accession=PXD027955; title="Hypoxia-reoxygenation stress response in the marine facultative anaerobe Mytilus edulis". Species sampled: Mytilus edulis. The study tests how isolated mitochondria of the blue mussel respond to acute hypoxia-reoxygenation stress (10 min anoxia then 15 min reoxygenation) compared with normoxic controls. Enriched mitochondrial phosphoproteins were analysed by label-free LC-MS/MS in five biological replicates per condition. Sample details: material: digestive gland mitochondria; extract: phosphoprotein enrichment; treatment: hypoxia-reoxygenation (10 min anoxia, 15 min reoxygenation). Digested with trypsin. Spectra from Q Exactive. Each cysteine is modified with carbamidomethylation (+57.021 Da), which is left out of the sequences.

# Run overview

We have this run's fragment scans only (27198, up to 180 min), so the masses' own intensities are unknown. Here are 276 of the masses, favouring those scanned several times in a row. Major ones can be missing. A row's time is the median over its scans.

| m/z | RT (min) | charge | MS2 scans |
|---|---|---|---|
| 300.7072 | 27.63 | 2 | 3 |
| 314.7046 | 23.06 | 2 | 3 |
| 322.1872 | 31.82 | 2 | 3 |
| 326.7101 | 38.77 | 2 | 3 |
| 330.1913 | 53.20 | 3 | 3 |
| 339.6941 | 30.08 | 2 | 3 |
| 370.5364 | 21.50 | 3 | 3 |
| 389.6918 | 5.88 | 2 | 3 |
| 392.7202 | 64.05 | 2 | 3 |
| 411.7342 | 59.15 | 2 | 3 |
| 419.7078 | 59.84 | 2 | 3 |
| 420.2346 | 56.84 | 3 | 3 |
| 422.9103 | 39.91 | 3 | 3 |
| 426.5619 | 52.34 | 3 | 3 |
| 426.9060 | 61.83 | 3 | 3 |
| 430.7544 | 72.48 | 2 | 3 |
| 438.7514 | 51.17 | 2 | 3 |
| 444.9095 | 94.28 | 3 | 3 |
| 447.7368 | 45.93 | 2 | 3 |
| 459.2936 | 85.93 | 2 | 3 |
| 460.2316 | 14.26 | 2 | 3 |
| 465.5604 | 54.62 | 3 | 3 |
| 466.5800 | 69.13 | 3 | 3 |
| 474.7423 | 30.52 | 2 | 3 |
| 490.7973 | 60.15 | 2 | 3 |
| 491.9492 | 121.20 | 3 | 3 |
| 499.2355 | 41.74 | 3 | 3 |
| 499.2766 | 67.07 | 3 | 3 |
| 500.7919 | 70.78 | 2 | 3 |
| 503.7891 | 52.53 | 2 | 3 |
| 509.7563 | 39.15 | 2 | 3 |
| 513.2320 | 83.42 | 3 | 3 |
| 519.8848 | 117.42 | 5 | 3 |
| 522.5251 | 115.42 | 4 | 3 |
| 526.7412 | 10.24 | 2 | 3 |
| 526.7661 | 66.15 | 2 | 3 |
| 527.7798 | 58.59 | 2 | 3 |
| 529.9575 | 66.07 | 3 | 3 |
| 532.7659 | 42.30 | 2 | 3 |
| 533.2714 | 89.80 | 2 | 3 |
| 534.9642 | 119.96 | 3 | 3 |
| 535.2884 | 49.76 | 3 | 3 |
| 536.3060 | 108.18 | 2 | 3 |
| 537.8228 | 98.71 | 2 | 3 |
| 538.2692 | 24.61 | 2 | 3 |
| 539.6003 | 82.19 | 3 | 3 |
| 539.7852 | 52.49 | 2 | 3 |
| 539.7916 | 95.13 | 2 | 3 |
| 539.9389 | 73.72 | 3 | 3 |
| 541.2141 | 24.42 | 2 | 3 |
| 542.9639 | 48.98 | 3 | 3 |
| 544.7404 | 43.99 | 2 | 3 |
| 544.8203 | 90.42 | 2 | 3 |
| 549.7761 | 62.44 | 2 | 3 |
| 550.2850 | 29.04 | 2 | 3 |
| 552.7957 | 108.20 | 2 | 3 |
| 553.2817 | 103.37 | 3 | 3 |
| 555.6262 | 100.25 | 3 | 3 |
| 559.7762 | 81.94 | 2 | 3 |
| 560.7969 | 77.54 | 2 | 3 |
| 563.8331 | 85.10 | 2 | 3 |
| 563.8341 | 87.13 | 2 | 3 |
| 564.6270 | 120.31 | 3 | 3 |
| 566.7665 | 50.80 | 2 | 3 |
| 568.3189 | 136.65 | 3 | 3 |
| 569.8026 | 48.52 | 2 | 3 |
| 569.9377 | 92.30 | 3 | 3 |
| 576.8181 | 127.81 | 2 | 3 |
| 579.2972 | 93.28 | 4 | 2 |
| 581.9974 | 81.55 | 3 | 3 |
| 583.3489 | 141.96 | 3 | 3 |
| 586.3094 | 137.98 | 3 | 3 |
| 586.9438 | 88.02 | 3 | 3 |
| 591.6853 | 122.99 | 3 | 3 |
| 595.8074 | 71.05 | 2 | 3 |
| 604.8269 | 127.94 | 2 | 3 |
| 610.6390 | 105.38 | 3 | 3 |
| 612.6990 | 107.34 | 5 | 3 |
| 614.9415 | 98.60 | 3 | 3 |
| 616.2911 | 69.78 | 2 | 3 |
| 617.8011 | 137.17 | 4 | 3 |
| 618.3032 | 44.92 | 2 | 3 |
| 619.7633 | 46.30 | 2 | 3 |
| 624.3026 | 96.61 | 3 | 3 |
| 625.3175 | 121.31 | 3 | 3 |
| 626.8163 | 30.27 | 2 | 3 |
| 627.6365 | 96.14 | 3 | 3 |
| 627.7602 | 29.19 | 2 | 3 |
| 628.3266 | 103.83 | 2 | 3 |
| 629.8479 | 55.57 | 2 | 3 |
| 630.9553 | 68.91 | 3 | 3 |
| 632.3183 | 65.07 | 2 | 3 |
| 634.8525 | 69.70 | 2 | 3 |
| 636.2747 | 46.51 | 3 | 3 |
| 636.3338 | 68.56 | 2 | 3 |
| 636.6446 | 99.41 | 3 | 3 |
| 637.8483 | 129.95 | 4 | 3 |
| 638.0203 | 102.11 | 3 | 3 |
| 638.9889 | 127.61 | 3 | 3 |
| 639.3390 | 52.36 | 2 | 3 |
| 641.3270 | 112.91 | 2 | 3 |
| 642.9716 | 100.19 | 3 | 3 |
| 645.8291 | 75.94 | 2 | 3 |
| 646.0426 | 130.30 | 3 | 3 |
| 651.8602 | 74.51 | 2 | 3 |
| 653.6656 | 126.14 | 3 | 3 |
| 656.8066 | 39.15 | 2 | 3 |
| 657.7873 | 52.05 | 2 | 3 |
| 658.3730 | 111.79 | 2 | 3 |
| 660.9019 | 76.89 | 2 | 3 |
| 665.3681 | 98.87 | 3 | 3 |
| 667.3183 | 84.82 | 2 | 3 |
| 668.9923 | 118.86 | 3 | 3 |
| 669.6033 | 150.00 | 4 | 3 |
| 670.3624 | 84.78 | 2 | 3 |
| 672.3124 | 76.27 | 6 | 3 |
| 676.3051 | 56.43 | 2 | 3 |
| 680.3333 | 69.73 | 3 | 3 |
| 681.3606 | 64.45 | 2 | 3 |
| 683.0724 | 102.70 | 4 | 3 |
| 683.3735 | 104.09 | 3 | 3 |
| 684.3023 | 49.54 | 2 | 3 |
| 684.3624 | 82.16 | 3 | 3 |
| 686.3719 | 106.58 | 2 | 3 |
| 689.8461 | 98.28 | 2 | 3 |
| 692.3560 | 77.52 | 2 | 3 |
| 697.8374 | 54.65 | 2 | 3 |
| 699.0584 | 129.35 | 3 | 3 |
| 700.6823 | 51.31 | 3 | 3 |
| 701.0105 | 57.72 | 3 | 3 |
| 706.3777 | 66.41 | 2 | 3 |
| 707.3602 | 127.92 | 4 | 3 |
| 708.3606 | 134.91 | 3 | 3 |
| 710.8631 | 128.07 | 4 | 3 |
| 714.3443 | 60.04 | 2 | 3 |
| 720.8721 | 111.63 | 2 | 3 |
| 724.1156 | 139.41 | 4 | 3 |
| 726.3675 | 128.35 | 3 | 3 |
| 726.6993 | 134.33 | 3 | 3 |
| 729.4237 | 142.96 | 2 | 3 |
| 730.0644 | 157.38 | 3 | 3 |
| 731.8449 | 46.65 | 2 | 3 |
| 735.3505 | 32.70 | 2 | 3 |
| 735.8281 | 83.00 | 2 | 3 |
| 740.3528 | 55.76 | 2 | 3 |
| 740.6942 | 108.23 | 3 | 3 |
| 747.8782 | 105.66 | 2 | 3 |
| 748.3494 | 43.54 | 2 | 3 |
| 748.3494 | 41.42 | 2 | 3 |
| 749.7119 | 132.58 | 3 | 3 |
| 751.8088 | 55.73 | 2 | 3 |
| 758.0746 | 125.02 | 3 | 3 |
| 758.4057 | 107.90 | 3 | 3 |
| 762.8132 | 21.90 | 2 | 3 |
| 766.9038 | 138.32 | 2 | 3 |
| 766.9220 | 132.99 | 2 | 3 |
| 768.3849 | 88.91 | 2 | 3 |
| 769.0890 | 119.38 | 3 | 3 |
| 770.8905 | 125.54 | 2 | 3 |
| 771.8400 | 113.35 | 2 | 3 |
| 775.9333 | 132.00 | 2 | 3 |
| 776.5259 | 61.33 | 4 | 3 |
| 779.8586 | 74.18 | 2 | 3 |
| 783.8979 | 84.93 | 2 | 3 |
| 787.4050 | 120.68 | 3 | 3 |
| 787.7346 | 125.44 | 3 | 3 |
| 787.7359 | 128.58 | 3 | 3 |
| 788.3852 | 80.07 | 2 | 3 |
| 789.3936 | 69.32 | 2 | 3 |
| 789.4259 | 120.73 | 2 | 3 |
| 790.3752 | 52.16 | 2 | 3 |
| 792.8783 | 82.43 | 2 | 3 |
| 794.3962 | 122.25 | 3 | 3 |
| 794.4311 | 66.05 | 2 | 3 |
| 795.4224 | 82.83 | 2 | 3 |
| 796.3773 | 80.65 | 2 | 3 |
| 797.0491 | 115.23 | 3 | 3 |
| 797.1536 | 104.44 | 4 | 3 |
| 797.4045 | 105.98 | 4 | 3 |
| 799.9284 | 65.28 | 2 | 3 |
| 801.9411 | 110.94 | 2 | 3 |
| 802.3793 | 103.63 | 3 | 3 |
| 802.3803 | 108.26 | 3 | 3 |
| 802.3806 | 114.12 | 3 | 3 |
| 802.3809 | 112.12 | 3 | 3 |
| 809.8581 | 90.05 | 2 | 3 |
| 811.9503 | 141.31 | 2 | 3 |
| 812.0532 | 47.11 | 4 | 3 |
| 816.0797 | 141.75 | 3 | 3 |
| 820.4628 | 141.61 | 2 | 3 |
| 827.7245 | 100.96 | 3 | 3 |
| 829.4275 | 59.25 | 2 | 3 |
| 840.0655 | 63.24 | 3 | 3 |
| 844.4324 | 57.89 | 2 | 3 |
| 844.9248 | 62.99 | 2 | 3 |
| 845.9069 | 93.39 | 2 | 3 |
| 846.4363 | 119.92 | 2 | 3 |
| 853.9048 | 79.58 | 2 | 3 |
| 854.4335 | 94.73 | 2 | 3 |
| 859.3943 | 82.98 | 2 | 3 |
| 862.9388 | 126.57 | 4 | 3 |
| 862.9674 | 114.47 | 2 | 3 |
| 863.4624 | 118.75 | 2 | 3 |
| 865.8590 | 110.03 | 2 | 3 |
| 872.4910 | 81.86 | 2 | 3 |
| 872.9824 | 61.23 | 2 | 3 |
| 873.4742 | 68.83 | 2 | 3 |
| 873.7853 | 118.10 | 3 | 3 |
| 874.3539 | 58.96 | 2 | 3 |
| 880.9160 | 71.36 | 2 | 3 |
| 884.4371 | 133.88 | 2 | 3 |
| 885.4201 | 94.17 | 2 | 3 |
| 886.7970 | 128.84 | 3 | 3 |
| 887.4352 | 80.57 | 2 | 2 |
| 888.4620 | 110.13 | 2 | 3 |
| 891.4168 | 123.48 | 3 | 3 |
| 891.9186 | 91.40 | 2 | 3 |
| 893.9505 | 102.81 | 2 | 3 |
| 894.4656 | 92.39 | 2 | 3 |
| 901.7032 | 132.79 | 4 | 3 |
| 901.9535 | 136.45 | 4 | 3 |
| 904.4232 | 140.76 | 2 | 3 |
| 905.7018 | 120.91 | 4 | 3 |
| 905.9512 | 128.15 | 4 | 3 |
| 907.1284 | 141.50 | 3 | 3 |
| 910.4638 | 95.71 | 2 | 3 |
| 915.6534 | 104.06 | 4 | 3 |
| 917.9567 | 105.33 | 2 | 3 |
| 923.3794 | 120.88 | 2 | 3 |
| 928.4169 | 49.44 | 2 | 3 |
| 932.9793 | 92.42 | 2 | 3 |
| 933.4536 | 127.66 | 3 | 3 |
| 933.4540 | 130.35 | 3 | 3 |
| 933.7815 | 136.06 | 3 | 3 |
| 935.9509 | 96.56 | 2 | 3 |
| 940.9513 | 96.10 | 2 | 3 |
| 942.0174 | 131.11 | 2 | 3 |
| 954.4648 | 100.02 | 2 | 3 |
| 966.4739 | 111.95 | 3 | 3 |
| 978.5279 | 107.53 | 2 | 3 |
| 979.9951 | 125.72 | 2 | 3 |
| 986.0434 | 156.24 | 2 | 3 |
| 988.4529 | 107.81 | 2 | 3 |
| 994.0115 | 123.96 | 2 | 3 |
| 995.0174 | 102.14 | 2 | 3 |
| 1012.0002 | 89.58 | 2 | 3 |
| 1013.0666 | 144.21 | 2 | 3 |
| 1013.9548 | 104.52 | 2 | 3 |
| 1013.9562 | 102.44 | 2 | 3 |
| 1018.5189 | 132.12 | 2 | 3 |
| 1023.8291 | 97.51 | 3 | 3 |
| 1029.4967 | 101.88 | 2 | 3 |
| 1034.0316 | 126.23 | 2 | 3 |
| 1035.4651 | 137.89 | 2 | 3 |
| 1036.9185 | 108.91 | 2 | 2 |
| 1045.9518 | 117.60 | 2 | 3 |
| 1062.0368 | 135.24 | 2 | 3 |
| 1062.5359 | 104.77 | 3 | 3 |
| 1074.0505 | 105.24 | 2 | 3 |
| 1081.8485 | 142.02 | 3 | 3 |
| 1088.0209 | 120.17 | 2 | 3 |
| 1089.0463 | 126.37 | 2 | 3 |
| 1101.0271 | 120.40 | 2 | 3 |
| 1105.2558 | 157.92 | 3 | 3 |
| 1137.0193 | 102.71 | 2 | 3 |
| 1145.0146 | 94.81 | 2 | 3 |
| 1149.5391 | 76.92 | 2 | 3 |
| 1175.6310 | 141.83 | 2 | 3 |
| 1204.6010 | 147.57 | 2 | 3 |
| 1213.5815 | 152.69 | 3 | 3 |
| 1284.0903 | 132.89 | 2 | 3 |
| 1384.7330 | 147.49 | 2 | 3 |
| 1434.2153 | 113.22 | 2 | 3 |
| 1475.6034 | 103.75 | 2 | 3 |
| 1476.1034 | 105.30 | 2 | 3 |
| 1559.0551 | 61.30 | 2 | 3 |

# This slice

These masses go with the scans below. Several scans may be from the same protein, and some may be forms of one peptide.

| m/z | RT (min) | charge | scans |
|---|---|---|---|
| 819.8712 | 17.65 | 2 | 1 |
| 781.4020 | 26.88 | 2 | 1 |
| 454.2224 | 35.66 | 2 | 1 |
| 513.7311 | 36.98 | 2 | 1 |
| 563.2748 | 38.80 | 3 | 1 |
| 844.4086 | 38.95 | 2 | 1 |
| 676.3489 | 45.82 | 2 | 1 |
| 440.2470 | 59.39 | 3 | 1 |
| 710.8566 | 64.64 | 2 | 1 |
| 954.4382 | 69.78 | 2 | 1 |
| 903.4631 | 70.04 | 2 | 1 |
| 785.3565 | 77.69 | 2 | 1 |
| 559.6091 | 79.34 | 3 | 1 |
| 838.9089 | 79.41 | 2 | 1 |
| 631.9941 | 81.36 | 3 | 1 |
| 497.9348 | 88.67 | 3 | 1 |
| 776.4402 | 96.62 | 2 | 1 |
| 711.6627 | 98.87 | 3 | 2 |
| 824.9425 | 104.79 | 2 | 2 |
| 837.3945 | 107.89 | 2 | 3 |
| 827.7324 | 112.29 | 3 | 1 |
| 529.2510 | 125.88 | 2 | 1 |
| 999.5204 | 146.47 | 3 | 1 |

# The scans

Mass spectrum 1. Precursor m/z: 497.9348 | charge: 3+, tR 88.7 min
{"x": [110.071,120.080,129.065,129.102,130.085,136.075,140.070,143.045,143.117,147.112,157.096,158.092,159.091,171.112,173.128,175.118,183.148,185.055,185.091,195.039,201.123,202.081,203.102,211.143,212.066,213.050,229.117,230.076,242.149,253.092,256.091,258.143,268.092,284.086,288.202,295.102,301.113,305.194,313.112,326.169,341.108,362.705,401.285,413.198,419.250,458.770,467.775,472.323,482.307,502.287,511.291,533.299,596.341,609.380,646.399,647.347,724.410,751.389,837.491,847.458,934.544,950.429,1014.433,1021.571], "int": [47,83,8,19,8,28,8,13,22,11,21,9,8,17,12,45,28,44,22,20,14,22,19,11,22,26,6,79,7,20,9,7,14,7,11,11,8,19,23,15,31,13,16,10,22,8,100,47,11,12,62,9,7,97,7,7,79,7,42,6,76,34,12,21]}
Peak identities:
ion	m/z
y1	175.118
y2	288.202
y3	401.285
y4	472.323
y5	609.380
y5++	305.194
y6	724.410
y6++	362.705
y7	837.491
y7++	419.250
y8	934.544
y8++	467.775
y9	1021.571
y9++	511.291
y11++	596.341
b2	230.076
b3	301.113
y1-NH3	158.092
y8-H2O++	458.770
y9-H2O++	502.287
b2-H2O	212.066
b2-NH3	213.050
b3-NH3	284.086
b4-NH3	341.108
a2	202.081
int(AG)	129.065
int(GL-CO)	143.117
int(SP-CO)	157.096
int(GL)	171.112
int(LS-CO)	173.128
int(PL-CO)	183.148
int(SP)	185.091
int(LS)	201.123
int(PL)	211.143
int(LD)	229.117
int(AGL)	242.149
int(DH)	253.092
int(GLS)	258.143
int(PLD)	326.169
int(SPLD)	413.198
int(PLDHAL)	647.347
imm. H	110.071
What it could be: {"DNAGLSPLDHALIR": "99%"}

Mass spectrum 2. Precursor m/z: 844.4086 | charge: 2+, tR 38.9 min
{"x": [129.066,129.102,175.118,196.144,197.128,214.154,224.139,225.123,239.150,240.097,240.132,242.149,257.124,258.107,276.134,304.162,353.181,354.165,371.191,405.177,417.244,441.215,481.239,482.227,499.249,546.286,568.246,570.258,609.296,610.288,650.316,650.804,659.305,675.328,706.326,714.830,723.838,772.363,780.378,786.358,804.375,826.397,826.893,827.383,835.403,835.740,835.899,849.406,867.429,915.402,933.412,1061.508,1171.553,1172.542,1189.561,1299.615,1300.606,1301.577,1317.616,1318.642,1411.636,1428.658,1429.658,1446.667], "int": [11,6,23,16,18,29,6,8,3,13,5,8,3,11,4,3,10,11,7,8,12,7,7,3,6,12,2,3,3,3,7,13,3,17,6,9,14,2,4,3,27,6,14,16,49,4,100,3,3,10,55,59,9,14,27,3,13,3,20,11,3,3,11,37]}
Peak identities:
ion	m/z
y1	175.118
y2	304.162
y3	417.244
y4	546.286
y5	675.328
y6	804.375
y7	933.412
y8	1061.508
y9	1189.561
y10	1317.616
y11	1446.667
y11++	723.838
y12++	780.378
b2	242.149
b3	371.191
b4	499.249
y6-H2O	786.358
y7-H2O	915.402
y9-H2O	1171.553
y9-NH3	1172.542
y10-H2O	1299.615
y10-NH3	1300.606
y10-H2O++	650.316
y10-NH3++	650.804
y11-H2O	1428.658
y11-H2O++	714.830
b2-H2O	224.139
b2-NH3	225.123
b3-H2O	353.181
b3-NH3	354.165
b4-H2O	481.239
b4-NH3	482.227
b5-H2O	609.296
a2	214.154
precursor-H2O++	835.403
precursor-NH3++	835.899
int(EQ-H2O)	240.097
int(QQ)	257.124
int(EQ)	258.107
What it could be: {"QIEQQKEEEELER": "99%"}

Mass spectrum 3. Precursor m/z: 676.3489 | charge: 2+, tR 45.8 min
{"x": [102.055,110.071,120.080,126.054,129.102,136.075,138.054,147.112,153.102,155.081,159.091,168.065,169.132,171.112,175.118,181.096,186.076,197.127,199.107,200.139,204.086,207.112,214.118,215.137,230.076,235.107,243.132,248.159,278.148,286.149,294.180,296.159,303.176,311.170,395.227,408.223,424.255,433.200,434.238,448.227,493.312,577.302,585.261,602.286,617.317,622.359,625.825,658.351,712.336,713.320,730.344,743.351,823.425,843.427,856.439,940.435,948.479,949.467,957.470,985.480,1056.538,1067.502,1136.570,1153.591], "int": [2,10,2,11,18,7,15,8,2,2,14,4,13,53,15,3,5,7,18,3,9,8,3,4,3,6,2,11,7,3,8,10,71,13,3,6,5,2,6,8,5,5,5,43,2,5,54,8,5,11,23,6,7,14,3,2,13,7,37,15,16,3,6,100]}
Peak identities:
ion	m/z
y1	175.118
y2	303.176
y5	602.286
y6	730.344
y7	843.427
y8	957.470
y9	1056.538
y10	1153.591
y10++	577.302
y11++	625.825
b2	199.107
b3	296.159
b4	395.227
b6	622.359
y2-NH3	286.149
y5-NH3	585.261
y6-H2O	712.336
y6-NH3	713.320
y8-NH3	940.435
y10-NH3	1136.570
y11-NH3++	617.317
b2-H2O	181.096
b3-H2O	278.148
a2	171.112
int(PV-CO)	169.132
int(PV)	197.127
int(VN)	214.118
int(PPV)	294.180
int(PVN)	311.170
int(PPVN)	408.223
int(PVNI)	424.255
What it could be: {"TPPVNIQPSDQR": "99%"}

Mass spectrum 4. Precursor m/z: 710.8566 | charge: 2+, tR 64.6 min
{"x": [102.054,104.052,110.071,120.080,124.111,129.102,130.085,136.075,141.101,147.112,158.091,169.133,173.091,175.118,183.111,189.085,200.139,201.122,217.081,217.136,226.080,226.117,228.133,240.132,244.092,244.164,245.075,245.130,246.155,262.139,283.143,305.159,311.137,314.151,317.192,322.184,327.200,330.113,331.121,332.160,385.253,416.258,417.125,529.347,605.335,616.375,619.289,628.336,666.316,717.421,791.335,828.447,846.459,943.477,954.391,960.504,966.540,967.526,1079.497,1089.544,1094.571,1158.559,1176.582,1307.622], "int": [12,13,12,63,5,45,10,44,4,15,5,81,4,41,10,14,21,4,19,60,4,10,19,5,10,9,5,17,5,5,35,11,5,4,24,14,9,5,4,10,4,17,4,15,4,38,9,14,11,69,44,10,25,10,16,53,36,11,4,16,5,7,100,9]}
Peak identities:
ion	m/z
y1	175.118
y2	246.155
y3	317.192
y4	416.258
y5	529.347
y6	616.375
y7	717.421
y8	846.459
y9	960.504
y10	1089.544
y11	1176.582
y12	1307.622
b2	245.130
b3	332.160
y1-NH3	158.091
y8-H2O	828.447
y9-NH3	943.477
y11-H2O	1158.559
b3-H2O	314.151
a2	217.136
int(SL-H2O)	183.111
int(TS)	189.085
int(SL)	201.122
int(SE)	217.081
int(EN-H2O)	226.080
int(EN)	244.092
int(SEN)	331.121
imm. E	102.054
imm. M	104.052
What it could be: {"LMSENETSLVAAR": "99%"}

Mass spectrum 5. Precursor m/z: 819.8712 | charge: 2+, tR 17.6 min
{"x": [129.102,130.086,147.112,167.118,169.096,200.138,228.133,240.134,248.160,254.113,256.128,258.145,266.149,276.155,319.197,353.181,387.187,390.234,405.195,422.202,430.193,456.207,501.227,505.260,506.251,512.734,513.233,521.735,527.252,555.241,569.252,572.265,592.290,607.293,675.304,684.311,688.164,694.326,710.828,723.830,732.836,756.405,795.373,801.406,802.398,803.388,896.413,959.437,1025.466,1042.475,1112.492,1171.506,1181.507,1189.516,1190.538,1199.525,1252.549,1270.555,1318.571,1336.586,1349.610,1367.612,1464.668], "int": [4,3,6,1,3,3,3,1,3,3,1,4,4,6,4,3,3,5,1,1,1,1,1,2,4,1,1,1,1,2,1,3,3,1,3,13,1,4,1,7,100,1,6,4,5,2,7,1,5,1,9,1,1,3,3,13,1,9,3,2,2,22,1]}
Peak identities:
ion	m/z
y1	147.112
y2	276.155
y3	405.195
y4	506.251
y5	607.293
y6	694.326
y7	795.373
y8	896.413
y9	1025.466
y9++	513.233
y10	1112.492
y11	1199.525
y12	1270.555
y13	1367.612
y13++	684.311
y14	1464.668
y14++	732.836
b6	527.252
y1-H2O	129.102
y1-NH3	130.086
y2-H2O	258.145
y3-H2O	387.187
y11-H2O	1181.507
y12-H2O	1252.549
y13-H2O	1349.610
y13-H2O++	675.304
y14-H2O++	723.830
b3-H2O	254.113
b5-H2O	422.202
int(PA)	169.096
int(PAS)	256.128
int(PPA)	266.149
int(SPPA)	353.181
int(PPASSE)	569.252
What it could be: {"SSPPASSETTSTTEEK": "75%", "anything else": "25%"}

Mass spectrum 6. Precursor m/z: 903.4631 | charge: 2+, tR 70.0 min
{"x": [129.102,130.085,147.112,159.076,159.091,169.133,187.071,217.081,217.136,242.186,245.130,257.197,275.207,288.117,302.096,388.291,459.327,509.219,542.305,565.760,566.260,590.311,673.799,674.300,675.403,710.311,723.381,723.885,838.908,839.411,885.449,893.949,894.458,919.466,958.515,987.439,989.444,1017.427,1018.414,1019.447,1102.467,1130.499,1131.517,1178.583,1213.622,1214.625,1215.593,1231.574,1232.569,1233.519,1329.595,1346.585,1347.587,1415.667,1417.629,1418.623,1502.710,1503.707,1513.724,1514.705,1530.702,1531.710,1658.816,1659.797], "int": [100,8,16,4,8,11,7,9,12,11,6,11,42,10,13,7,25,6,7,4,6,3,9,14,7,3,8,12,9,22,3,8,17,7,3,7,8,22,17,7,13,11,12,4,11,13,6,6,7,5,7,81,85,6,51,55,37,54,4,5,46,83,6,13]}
Peak identities:
ion	m/z
y1	147.112
y2	275.207
y3	388.291
y4	459.327
y6	675.403
y12++	723.381
b2	245.130
b8	1017.427
b8++	509.219
b9	1130.499
b9++	565.760
b10	1231.574
b11	1346.585
b11++	673.799
b12	1417.629
b13	1530.702
b14	1658.816
y1-H2O	129.102
y1-NH3	130.085
y2-H2O	257.197
a2	217.136
a13	1502.710
precursor-H2O++	893.949
precursor-NH3++	894.458
int(TDA)	288.117
b9++ 13C	566.260
b11++ 13C	674.300
y12++ 13C	723.885
b10 13C	1232.569
b11 13C	1347.587
b12 13C	1418.623
a13 13C	1503.707
b13 13C	1531.710
What it could be: {"LMDENREEITDALKK isolated at M+1": "99%"}

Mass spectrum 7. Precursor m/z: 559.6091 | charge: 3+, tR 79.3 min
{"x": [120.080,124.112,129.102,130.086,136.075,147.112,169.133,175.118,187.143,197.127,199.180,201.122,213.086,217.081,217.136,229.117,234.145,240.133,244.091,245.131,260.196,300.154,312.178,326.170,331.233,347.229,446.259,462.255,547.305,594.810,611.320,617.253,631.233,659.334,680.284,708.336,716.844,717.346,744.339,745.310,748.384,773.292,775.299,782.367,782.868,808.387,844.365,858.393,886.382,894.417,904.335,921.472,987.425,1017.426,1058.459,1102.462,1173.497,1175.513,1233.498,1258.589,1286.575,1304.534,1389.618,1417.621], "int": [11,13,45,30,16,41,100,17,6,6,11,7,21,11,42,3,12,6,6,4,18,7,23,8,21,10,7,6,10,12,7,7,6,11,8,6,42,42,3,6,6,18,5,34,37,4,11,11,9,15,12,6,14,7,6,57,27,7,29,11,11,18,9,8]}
Peak identities:
ion	m/z
y1	147.112
y2	260.196
y3	331.233
y4	446.259
y5	547.305
y10++	594.810
y11++	659.334
y12++	716.844
y13++	782.367
b2	245.131
b8	1017.426
b12	1417.621
y1-H2O	129.102
y1-NH3	130.086
y12-NH3++	708.336
a2	217.136
a12	1389.618
int(DAL)	300.154
y12++ 13C	717.346
y13++ 13C	782.868
What it could be: {"LMDENREEITDALK": "99%"}

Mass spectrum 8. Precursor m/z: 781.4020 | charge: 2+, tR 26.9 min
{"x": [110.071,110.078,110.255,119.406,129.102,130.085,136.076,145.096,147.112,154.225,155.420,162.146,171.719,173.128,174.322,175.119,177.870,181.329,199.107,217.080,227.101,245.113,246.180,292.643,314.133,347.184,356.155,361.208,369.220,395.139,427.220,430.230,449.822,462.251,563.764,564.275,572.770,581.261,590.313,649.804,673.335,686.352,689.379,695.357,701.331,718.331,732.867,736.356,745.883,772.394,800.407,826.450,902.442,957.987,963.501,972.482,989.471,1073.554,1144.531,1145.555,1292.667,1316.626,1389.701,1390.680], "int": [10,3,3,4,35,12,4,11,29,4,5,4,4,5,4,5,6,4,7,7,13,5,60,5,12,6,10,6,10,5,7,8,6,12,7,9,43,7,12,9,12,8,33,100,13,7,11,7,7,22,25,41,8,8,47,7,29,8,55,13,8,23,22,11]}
Peak identities:
ion	m/z
y1	147.112
y2	246.180
y3	361.208
y4	462.251
y5	590.313
y6	689.379
y7	826.450
y8	963.501
y11	1292.667
y12	1389.701
y12++	695.357
y13++	745.883
b7	736.356
b9	972.482
b12	1316.626
y1-H2O	129.102
y1-NH3	130.085
y12-H2O++	686.352
b12-H2O++	649.804
a2	145.096
precursor-H2O++	772.394
int(TP)	199.107
int(ES)	217.080
int(PE)	227.101
int(PES)	314.133
int(PESL)	427.220
int(PESLH)	564.275
int(PESLHH)	701.331
imm. H	110.071
What it could be: {"ATPESLHHVQTDVK": "99%"}

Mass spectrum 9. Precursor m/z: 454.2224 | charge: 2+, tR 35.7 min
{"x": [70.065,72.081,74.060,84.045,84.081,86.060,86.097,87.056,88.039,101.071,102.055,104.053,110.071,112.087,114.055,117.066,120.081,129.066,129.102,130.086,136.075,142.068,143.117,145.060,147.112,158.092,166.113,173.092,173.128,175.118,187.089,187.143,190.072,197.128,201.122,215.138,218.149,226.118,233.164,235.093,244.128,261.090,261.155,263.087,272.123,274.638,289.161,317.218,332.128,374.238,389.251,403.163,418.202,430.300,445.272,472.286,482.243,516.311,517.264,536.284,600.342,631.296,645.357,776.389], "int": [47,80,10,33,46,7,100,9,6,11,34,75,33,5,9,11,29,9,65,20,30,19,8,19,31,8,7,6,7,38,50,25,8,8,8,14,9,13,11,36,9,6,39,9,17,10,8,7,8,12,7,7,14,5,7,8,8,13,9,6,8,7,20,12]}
Peak identities:
ion	m/z
y1	147.112
y2	261.155
y3	374.238
y4	445.272
y5	516.311
y6	645.357
y7	776.389
b2	263.087
y1-H2O	129.102
y1-NH3	130.086
y2-NH3	244.128
a2	235.093
int(EAA)	272.123
int(MEA)	332.128
int(MEAA)	403.163
imm. E-H2O	84.045
imm. K-NH3	84.081
imm. L/I	86.097
imm. N	87.056
imm. E	102.055
imm. M	104.053
What it could be: {"MMEAAINK": "99%"}

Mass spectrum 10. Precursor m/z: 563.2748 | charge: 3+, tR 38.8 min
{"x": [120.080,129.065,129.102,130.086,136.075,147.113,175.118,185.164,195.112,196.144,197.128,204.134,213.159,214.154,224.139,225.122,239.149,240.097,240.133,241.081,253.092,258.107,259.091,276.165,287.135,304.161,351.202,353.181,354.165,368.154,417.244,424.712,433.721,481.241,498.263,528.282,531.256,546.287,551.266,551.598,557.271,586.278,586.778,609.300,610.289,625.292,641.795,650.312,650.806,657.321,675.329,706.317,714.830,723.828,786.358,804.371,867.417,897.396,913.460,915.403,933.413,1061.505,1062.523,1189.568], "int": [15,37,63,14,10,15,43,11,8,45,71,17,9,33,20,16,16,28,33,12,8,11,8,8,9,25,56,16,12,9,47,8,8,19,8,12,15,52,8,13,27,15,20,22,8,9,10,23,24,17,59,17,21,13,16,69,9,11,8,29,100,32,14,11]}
Same neutral mass as scan 2, in a different charge state and at about the same time. The peaks in common include that scan's y2, y3, y4, y5, y6, y7, y8 and y9.
Peak identities:
ion	m/z
y1	175.118
y2	304.161
y3	417.244
y4	546.287
y5	675.329
y6	804.371
y7	933.413
y8	1061.505
y8++	531.256
y9	1189.568
y2-NH3	287.135
y5-H2O	657.321
y6-H2O	786.358
y7-H2O	915.403
y9-H2O++	586.278
y9-NH3++	586.778
y10-H2O++	650.312
y10-NH3++	650.806
y11-H2O++	714.830
b2-H2O	224.139
b2-NH3	225.122
b3-H2O	353.181
b3-NH3	354.165
b4-H2O	481.241
b5-H2O	609.300
b7-NH3	867.417
b7-H2O++	433.721
a2	214.154
precursor-H2O+++	557.271
int(EQ-H2O)	240.097
int(EE-H2O)	241.081
int(EQ)	258.107
int(EE)	259.091
What it could be: {"QIEQQKEEEELER": "99%"}

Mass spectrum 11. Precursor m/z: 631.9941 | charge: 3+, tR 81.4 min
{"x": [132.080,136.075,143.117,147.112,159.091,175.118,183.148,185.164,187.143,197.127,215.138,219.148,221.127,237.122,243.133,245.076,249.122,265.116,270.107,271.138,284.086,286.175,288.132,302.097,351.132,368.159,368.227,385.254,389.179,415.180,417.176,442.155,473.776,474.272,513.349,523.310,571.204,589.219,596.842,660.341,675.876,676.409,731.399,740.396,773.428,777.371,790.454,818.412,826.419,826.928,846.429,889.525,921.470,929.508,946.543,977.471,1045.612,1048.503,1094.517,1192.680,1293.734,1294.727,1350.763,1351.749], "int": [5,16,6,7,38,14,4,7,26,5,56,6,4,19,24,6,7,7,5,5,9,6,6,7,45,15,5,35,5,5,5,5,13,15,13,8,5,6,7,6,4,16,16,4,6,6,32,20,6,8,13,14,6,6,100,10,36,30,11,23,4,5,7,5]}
Peak identities:
ion	m/z
y1	175.118
y3	385.254
y4	513.349
y5	676.409
y6	790.454
y7	889.525
y8	946.543
y8++	473.776
y9	1045.612
y9++	523.310
y10	1192.680
y10++	596.842
y11	1293.734
y12++	675.876
y13++	740.396
y15++	826.419
b2	243.133
b4	415.180
y3-NH3	368.227
y6-NH3	773.428
y8-NH3	929.508
y13-H2O++	731.399
a2	215.138
int(TF-CO)	221.127
int(DE)	245.076
int(TF)	249.122
int(GVN)	271.138
int(EGD-H2O)	284.086
int(EGD)	302.097
imm. Y	136.075
y15++ 13C	826.928
y11 13C	1294.727
What it could be: {"LEGDEGTFVGVNYKPIR": "99%"}

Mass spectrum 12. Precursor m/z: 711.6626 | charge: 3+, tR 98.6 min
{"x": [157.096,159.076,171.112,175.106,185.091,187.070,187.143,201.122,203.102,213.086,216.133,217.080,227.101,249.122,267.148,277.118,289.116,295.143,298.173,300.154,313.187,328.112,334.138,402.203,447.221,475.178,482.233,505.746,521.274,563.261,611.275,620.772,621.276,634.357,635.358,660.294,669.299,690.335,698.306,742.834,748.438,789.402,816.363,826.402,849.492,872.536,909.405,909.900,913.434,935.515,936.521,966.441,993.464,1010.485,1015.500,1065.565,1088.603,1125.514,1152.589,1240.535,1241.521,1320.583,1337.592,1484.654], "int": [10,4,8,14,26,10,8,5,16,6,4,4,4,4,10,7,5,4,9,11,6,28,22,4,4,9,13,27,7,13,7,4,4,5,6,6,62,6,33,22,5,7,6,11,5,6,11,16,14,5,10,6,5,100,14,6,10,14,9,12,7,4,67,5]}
Peak identities:
ion	m/z
y4	482.233
y5	611.275
y6	698.306
y7	826.402
y8	913.434
y9	1010.485
y9++	505.746
y10	1125.514
y10++	563.261
y11	1240.535
y11++	620.772
y12	1337.592
y12++	669.299
y13	1484.654
y13++	742.834
y14++	816.363
y16++	909.405
b2	203.102
y9-NH3	993.464
y12-H2O++	660.294
b2-H2O	185.091
b3-H2O	298.173
a2	175.106
int(GE-CO)	159.076
int(LG)	171.112
int(GE)	187.070
int(PD)	213.086
int(SK)	216.133
int(SE)	217.080
int(EF-CO)	249.122
int(FF-CO)	267.148
int(EF)	277.118
int(FF)	295.143
int(LGE)	300.154
int(PSK)	313.187
int(PDD)	328.112
int(GEF)	334.138
int(LGEF)	447.221
int(FPDD)	475.178
y11++ 13C	621.276
y16++ 13C	909.900
What it could be: {"TTLGEFFPDDPSKSESYGR": "99%"}

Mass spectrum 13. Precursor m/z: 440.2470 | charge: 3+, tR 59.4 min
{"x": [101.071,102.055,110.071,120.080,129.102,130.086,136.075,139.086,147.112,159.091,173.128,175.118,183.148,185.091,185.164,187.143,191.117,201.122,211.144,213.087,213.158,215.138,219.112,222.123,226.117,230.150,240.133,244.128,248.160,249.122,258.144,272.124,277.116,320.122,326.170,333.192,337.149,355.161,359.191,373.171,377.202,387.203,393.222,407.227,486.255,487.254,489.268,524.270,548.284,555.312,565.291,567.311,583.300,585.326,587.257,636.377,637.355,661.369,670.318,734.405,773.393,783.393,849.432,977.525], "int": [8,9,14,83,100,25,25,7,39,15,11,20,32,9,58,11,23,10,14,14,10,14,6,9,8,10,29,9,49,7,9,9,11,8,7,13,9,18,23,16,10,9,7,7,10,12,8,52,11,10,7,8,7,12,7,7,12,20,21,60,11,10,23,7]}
Peak identities:
ion	m/z
y1	147.112
y2	248.160
y3	377.202
y4	524.270
y5	637.355
y6	734.405
y7	849.432
y8	977.525
y8++	489.268
b2	213.158
b5	585.326
y1-H2O	129.102
y1-NH3	130.086
y2-H2O	230.150
y3-H2O	359.191
b5-H2O	567.311
a2	185.164
int(PL-CO)	183.148
int(DP-CO)	185.091
int(PL)	211.144
int(DP)	213.087
int(EK-H2O)	240.133
int(KD)	244.128
int(FE-CO)	249.122
int(EK)	258.144
int(FE)	277.116
int(DPL)	326.170
int(EKD-H2O)	355.161
int(EKD)	373.171
int(IEKD)	486.255
int(PLFE)	487.254
imm. E	102.055
imm. F	120.080
What it could be: {"VIEKDPLFETK": "99%"}

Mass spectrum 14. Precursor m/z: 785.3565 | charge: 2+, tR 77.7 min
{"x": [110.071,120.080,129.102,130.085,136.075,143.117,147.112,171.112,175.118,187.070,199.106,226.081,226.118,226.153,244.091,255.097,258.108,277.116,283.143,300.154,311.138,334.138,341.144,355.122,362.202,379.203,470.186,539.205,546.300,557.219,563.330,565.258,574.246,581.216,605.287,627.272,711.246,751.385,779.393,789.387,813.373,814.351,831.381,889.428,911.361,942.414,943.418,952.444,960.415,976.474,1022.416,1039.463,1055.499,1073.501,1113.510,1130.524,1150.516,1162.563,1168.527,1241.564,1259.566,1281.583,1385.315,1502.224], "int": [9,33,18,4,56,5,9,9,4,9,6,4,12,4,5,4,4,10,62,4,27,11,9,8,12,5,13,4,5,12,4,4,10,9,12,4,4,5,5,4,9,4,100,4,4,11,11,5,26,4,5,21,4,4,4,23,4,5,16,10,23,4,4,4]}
Peak identities:
ion	m/z
y1	147.112
y3	362.202
y5	605.287
y7	831.381
y8	960.415
y9	1073.501
y10	1130.524
y11	1259.566
b2	311.138
y1-H2O	129.102
y1-NH3	130.085
y7-H2O	813.373
y7-NH3	814.351
y8-H2O	942.414
y9-H2O	1055.499
y10-NH3	1113.510
y11-H2O	1241.564
a2	283.143
int(GL-CO)	143.117
int(GL)	171.112
int(EG)	187.070
int(EN-H2O)	226.081
int(EN)	244.091
int(FE)	277.116
int(EGL)	300.154
int(FEG)	334.138
int(PEN)	341.144
int(EPEN)	470.186
int(PENES)	557.219
imm. F	120.080
imm. Y	136.075
y8-H2O 13C	943.418
What it could be: {"YFEGLEPENESQK": "99%"}

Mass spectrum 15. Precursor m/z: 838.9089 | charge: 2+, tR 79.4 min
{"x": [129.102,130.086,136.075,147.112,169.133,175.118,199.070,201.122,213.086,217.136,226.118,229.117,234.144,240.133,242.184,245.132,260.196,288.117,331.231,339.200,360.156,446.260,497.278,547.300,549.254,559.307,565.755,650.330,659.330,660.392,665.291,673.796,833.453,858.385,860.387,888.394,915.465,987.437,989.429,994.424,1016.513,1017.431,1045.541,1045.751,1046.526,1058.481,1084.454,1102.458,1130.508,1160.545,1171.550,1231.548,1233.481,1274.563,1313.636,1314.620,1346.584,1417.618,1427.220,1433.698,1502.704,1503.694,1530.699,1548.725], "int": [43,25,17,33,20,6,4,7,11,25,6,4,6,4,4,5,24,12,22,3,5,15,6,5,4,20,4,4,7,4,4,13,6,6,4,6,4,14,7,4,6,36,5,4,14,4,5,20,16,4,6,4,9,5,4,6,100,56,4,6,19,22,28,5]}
The same neutral mass as scan 7, at another charge and at about the same time. Recurring here: scan 7's b8, b12, y1, y2, y3, y4, y5 and y11++.
Peak identities:
ion	m/z
y1	147.112
y2	260.196
y3	331.231
y4	446.260
y5	547.300
y6	660.392
y11++	659.330
b2	245.132
b3	360.156
b7	888.394
b8	1017.431
b9	1130.508
b9++	565.755
b10	1231.548
b11	1346.584
b11++	673.796
b12	1417.618
b13	1530.699
y1-H2O	129.102
y1-NH3	130.086
y2-H2O	242.184
y11-H2O++	650.330
b11-NH3++	665.291
a2	217.136
a7	860.387
a8	989.429
a13	1502.704
int(TDA)	288.117
What it could be: {"LMDENREEITDALK": "99%"}

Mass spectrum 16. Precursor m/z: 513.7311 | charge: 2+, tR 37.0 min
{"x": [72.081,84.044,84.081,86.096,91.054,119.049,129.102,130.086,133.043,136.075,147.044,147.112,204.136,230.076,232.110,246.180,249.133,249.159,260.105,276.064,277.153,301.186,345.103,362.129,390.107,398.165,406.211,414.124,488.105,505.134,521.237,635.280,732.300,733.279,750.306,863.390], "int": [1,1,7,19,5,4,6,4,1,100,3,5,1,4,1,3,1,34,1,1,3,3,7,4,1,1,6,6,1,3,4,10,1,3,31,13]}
Peak identities:
ion	m/z
y1	147.112
y2	246.180
y3	406.211
y4	521.237
y5	635.280
y6	750.306
y7	863.390
b2	277.153
y1-H2O	129.102
y1-NH3	130.086
y6-H2O	732.300
y6-NH3	733.279
a2	249.159
int(DN)	230.076
int(CV-CO)	232.110
int(CV)	260.105
int(DC)	276.064
int(DND)	345.103
int(NDC)	390.107
int(DNDC)	505.134
imm. V	72.081
imm. K-NH3	84.081
imm. L/I	86.096
imm. C(cam)	133.043
imm. Y	136.075
What it could be: {"YLDNDCVK": "99%"}

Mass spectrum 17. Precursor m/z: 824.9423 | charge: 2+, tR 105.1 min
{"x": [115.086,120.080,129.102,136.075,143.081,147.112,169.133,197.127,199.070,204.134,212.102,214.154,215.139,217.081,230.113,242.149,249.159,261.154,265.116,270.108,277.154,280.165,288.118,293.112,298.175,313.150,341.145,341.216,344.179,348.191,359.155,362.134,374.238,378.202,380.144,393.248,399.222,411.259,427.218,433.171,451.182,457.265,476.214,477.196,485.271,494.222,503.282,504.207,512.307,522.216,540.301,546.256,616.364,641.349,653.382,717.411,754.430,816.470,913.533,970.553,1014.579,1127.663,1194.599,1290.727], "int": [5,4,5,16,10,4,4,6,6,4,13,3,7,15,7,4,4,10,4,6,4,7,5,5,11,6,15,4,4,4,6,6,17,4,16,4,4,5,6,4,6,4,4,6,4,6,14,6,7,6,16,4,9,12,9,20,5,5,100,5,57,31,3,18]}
Peak identities:
ion	m/z
y1	147.112
y2	204.134
y3	261.154
y4	374.238
y5	503.282
y6	616.364
y7	717.411
y9	913.533
y9++	457.265
y10	1014.579
y11	1127.663
y12	1290.727
b2	143.081
b3	230.113
b4	359.155
b5	522.216
y1-H2O	129.102
y5-H2O	485.271
b3-H2O	212.102
b4-H2O	341.145
b5-H2O	504.207
a2	115.086
a5	494.222
int(PV-CO)	169.133
int(PV)	197.127
int(SE-H2O)	199.070
int(LT)	215.139
int(SE)	217.081
int(YL-CO)	249.159
int(EY-CO)	265.116
int(ASE-H2O)	270.108
int(YL)	277.154
int(TPV-H2O)	280.165
int(ASE)	288.118
int(EY)	293.112
int(TPV)	298.175
int(TLE)	344.179
int(SEY-H2O)	362.134
int(YLT)	378.202
int(SEY)	380.144
int(TPVT)	399.222
int(LTPV)	411.259
int(ASEY)	451.182
int(PVTLE)	540.301
int(PVTLEL)	653.382
imm. Y	136.075
What it could be: {"AASEYLTPVTLELGGK": "99%"}

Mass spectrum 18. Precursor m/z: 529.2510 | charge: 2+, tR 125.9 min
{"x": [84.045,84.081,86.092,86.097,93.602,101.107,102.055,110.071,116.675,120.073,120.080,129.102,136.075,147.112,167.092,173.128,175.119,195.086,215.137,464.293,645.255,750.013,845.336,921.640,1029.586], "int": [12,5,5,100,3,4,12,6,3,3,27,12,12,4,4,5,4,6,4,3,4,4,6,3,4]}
Peak identities: -
What it could be: none found

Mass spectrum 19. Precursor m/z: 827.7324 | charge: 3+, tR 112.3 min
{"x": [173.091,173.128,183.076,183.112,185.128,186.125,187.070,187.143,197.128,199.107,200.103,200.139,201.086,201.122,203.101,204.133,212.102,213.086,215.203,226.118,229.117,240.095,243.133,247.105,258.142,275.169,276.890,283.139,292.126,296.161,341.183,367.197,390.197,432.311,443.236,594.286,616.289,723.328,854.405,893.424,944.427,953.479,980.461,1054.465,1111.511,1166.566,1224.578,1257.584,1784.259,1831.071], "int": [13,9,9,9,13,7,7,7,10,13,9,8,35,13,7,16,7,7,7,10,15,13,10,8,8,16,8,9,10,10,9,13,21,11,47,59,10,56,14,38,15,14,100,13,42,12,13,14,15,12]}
Peak identities:
ion	m/z
y2	204.133
y3	275.169
y4	390.197
y6	594.286
y7	723.328
y9	893.424
y10	980.461
y11	1111.511
y12	1224.578
b2	201.086
b11	1257.584
y2-H2O	186.125
y3-NH3	258.142
b2-H2O	183.076
b3-H2O	296.161
b4-H2O	367.197
a2	173.091
int(AI)	185.128
int(EG)	187.070
int(AQ)	200.103
int(EL)	243.133
What it could be: {"EAIAQEKTEQELMSGIEGFDAGK": "90%"}

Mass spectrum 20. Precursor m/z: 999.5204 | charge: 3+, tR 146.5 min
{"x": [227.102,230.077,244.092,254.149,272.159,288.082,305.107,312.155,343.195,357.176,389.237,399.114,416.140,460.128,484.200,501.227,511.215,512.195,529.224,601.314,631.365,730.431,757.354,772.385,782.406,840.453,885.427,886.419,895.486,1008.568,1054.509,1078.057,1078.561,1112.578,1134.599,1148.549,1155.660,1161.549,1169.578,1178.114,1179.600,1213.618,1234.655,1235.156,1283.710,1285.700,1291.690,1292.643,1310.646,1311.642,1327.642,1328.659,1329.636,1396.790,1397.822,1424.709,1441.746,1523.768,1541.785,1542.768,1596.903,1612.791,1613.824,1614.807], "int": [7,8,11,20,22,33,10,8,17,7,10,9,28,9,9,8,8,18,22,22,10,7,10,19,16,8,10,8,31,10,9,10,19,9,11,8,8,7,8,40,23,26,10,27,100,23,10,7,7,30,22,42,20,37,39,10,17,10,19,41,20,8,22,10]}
Peak identities:
ion	m/z
y3	389.237
y5	631.365
y6	730.431
y11	1283.710
y12	1396.790
y14	1596.903
y19++	1078.057
y20++	1134.599
y21++	1178.114
y22++	1234.655
b3	288.082
b4	416.140
b5	529.224
b4-NH3	399.114
b5-H2O	511.215
b5-NH3	512.195
a5	501.227
int(KDV)	343.195
int(DQL)	357.176
int(NDDD)	460.128
y19++ 13C	1078.561
y22++ 13C	1235.156
What it could be: {"N(deam)GDQLLSINDDDVTVLPNKDVVELLEK": "85%", "anything else": "15%"}

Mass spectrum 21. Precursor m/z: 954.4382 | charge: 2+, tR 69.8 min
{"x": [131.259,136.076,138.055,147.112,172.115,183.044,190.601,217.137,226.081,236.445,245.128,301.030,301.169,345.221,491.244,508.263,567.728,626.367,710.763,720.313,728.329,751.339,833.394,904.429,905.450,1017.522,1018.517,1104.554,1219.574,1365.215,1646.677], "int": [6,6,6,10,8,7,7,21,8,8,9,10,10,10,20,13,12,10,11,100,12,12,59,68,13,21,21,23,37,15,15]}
Peak identities:
ion	m/z
y1	147.112
y4	491.244
y7	720.313
y8	833.394
y9	904.429
y10	1017.522
y11	1104.554
y12	1219.574
b2	245.128
a2	217.137
y10 13C	1018.517
What it could be: {"MIDSNQDSIAIGGDTNEK": "99%"}

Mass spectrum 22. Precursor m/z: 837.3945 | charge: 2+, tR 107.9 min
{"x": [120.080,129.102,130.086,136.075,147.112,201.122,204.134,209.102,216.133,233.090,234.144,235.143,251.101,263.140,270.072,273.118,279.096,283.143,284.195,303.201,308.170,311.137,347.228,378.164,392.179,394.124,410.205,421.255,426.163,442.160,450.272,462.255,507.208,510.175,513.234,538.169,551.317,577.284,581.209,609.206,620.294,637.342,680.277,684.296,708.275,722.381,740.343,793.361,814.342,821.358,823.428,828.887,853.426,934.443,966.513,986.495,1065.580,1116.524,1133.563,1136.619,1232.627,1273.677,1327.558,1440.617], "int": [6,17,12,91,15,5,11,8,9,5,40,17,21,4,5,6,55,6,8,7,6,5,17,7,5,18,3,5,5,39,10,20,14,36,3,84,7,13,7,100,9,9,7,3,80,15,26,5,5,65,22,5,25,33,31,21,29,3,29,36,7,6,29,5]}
Peak identities:
ion	m/z
y1	147.112
y2	204.134
y3	303.201
y4	450.272
y5	551.317
y7	722.381
y8	823.428
y9	986.495
y10	1133.563
y11	1232.627
b2	279.096
b3	442.160
y1-H2O	129.102
y1-NH3	130.086
y10-NH3	1116.524
a2	251.101
precursor-NH3++	828.887
int(TGN)	273.118
int(DYV)	378.164
int(YVF)	410.205
imm. F	120.080
imm. Y	136.075
What it could be: {"YDYVFYTGNTFVGK": "99%"}

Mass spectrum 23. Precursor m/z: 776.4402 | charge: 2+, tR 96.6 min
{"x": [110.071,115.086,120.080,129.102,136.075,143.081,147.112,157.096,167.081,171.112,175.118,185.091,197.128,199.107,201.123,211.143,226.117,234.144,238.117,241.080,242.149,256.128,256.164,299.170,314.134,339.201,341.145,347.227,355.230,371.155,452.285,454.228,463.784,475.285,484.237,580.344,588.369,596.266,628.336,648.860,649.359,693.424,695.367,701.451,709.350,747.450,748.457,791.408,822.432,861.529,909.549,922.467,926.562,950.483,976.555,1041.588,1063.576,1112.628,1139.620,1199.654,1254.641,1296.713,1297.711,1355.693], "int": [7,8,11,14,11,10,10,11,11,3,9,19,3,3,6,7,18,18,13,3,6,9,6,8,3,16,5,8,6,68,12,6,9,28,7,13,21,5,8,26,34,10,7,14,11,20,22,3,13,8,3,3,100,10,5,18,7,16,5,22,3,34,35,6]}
Peak identities:
ion	m/z
y1	147.112
y2	234.144
y3	347.227
y5	475.285
y6	588.369
y7	701.451
y9	926.562
y9++	463.784
y10	1041.588
y11	1112.628
y12	1199.654
y13	1296.713
y13++	648.860
b2	143.081
b3	256.164
y1-H2O	129.102
a2	115.086
int(PS-CO)	157.096
int(PS-H2O)	167.081
int(LG)	171.112
int(PS)	185.091
int(IS)	201.123
int(LP)	211.143
int(PQ)	226.117
int(PSA-H2O)	238.117
int(QL)	242.149
int(PSA)	256.128
int(PQL)	339.201
int(DPQ)	341.145
int(QLL)	355.230
int(PSAD)	371.155
int(PQLL)	452.285
int(DPQL)	454.228
int(PQLLGA)	580.344
int(PSADPQ)	596.266
y13++ 13C	649.359
y13 13C	1297.711
What it could be: {"AALPSADPQLLGAISK": "99%"}

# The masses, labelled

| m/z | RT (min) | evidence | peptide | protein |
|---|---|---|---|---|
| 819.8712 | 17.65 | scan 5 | SSPPASSETTSTTEEK (uncertain) | - |
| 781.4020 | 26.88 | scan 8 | ATPESLHHVQTDVK | Thymosin beta (A0A8S3RLW7) |
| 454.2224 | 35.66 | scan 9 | MMEAAINK | PARP (A0A8S3S6V7) |
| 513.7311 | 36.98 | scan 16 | YLDNDCVK | Aldehyde dehydrogenase (A0A8S3PSQ1) |
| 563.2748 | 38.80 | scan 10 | QIEQQKEEEELER | FAF2 (A0A8S3UX99) |
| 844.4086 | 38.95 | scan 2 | QIEQQKEEEELER | FAF2 (A0A8S3UX99) |
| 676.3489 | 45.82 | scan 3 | TPPVNIQPSDQR | FAF2 (A0A8S3UX99) |
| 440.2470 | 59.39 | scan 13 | VIEKDPLFETK | PARP (A0A8S3S6V7) |
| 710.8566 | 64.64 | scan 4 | LMSENETSLVAAR | FAF2 (A0A8S3UX99) |
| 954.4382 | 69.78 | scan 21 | MIDSNQDSIAIGGDTNEK | Aldehyde dehydrogenase (A0A8S3PSQ1) |
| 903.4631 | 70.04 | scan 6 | LMDENREEITDALKK isolated at M+1 | Aldehyde dehydrogenase (A0A8S3PSQ1) |
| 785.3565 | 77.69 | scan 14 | YFEGLEPENESQK | PARP (A0A8S3S6V7) |
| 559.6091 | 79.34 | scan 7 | LMDENREEITDALK | Aldehyde dehydrogenase (A0A8S3PSQ1) |
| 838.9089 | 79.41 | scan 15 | LMDENREEITDALK | Aldehyde dehydrogenase (A0A8S3PSQ1) |
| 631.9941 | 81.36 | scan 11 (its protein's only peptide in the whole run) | LEGDEGTFVGVNYKPIR | Uncharacterized protein (A0A8S3RNQ2) (rests on one peptide) |
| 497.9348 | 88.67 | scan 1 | DNAGLSPLDHALIR | PARP (A0A8S3S6V7) |
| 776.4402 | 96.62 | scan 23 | AALPSADPQLLGAISK | Thymosin beta (A0A8S3RLW7) |
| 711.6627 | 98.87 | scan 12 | TTLGEFFPDDPSKSESYGR | Aldehyde dehydrogenase (A0A8S3PSQ1) |
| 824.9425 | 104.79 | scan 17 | AASEYLTPVTLELGGK | Aldehyde dehydrogenase (A0A8S3PSQ1) |
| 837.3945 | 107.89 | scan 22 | YDYVFYTGNTFVGK | Aldehyde dehydrogenase (A0A8S3PSQ1) |
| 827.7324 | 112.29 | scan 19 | EAIAQEKTEQELMSGIEGFDAGK | Thymosin beta (A0A8S3RLW7) |
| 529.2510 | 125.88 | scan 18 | unlabelled | - |
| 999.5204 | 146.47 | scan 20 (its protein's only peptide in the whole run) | N(deam)GDQLLSINDDDVTVLPNKDVVELLEK | Uncharacterized protein (A0A8S3RNQ2) (rests on one peptide) |

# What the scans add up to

- Scans 1, 9, 13 and 14: 4 peptides of PARP (MEDL_31155, A0A8S3S6V7). These scans cover residues 297-307, 1177-1189, 1964-1977 and 2198-2205 of its 2264 residues.
- Scans 2, 3, 4 and 10: 3 peptides of FAF2 (MEDL_60695, A0A8S3UX99). These scans cover residues 69-80, 266-278 and 321-333 of its 445 residues.
- Scans 6, 7, 12, 15, 16, 17, 21 and 22: 7 peptides of Aldehyde dehydrogenase (MEDL_233, A0A8S3PSQ1). These scans cover residues 36-50, 196-203, 220-233, 238-253, 305-323 and 329-346 of its 532 residues.
- Scans 8, 19 and 23: 3 peptides of Thymosin beta (MEDL_22125, A0A8S3RLW7). These scans cover residues 5-34 and 41-63 of its 232 residues.
- Scans 11 and 20: 2 peptides of Uncharacterized protein (MEDL_24036, A0A8S3RNQ2). These scans cover residues 110-136 and 311-327 of its 356 residues.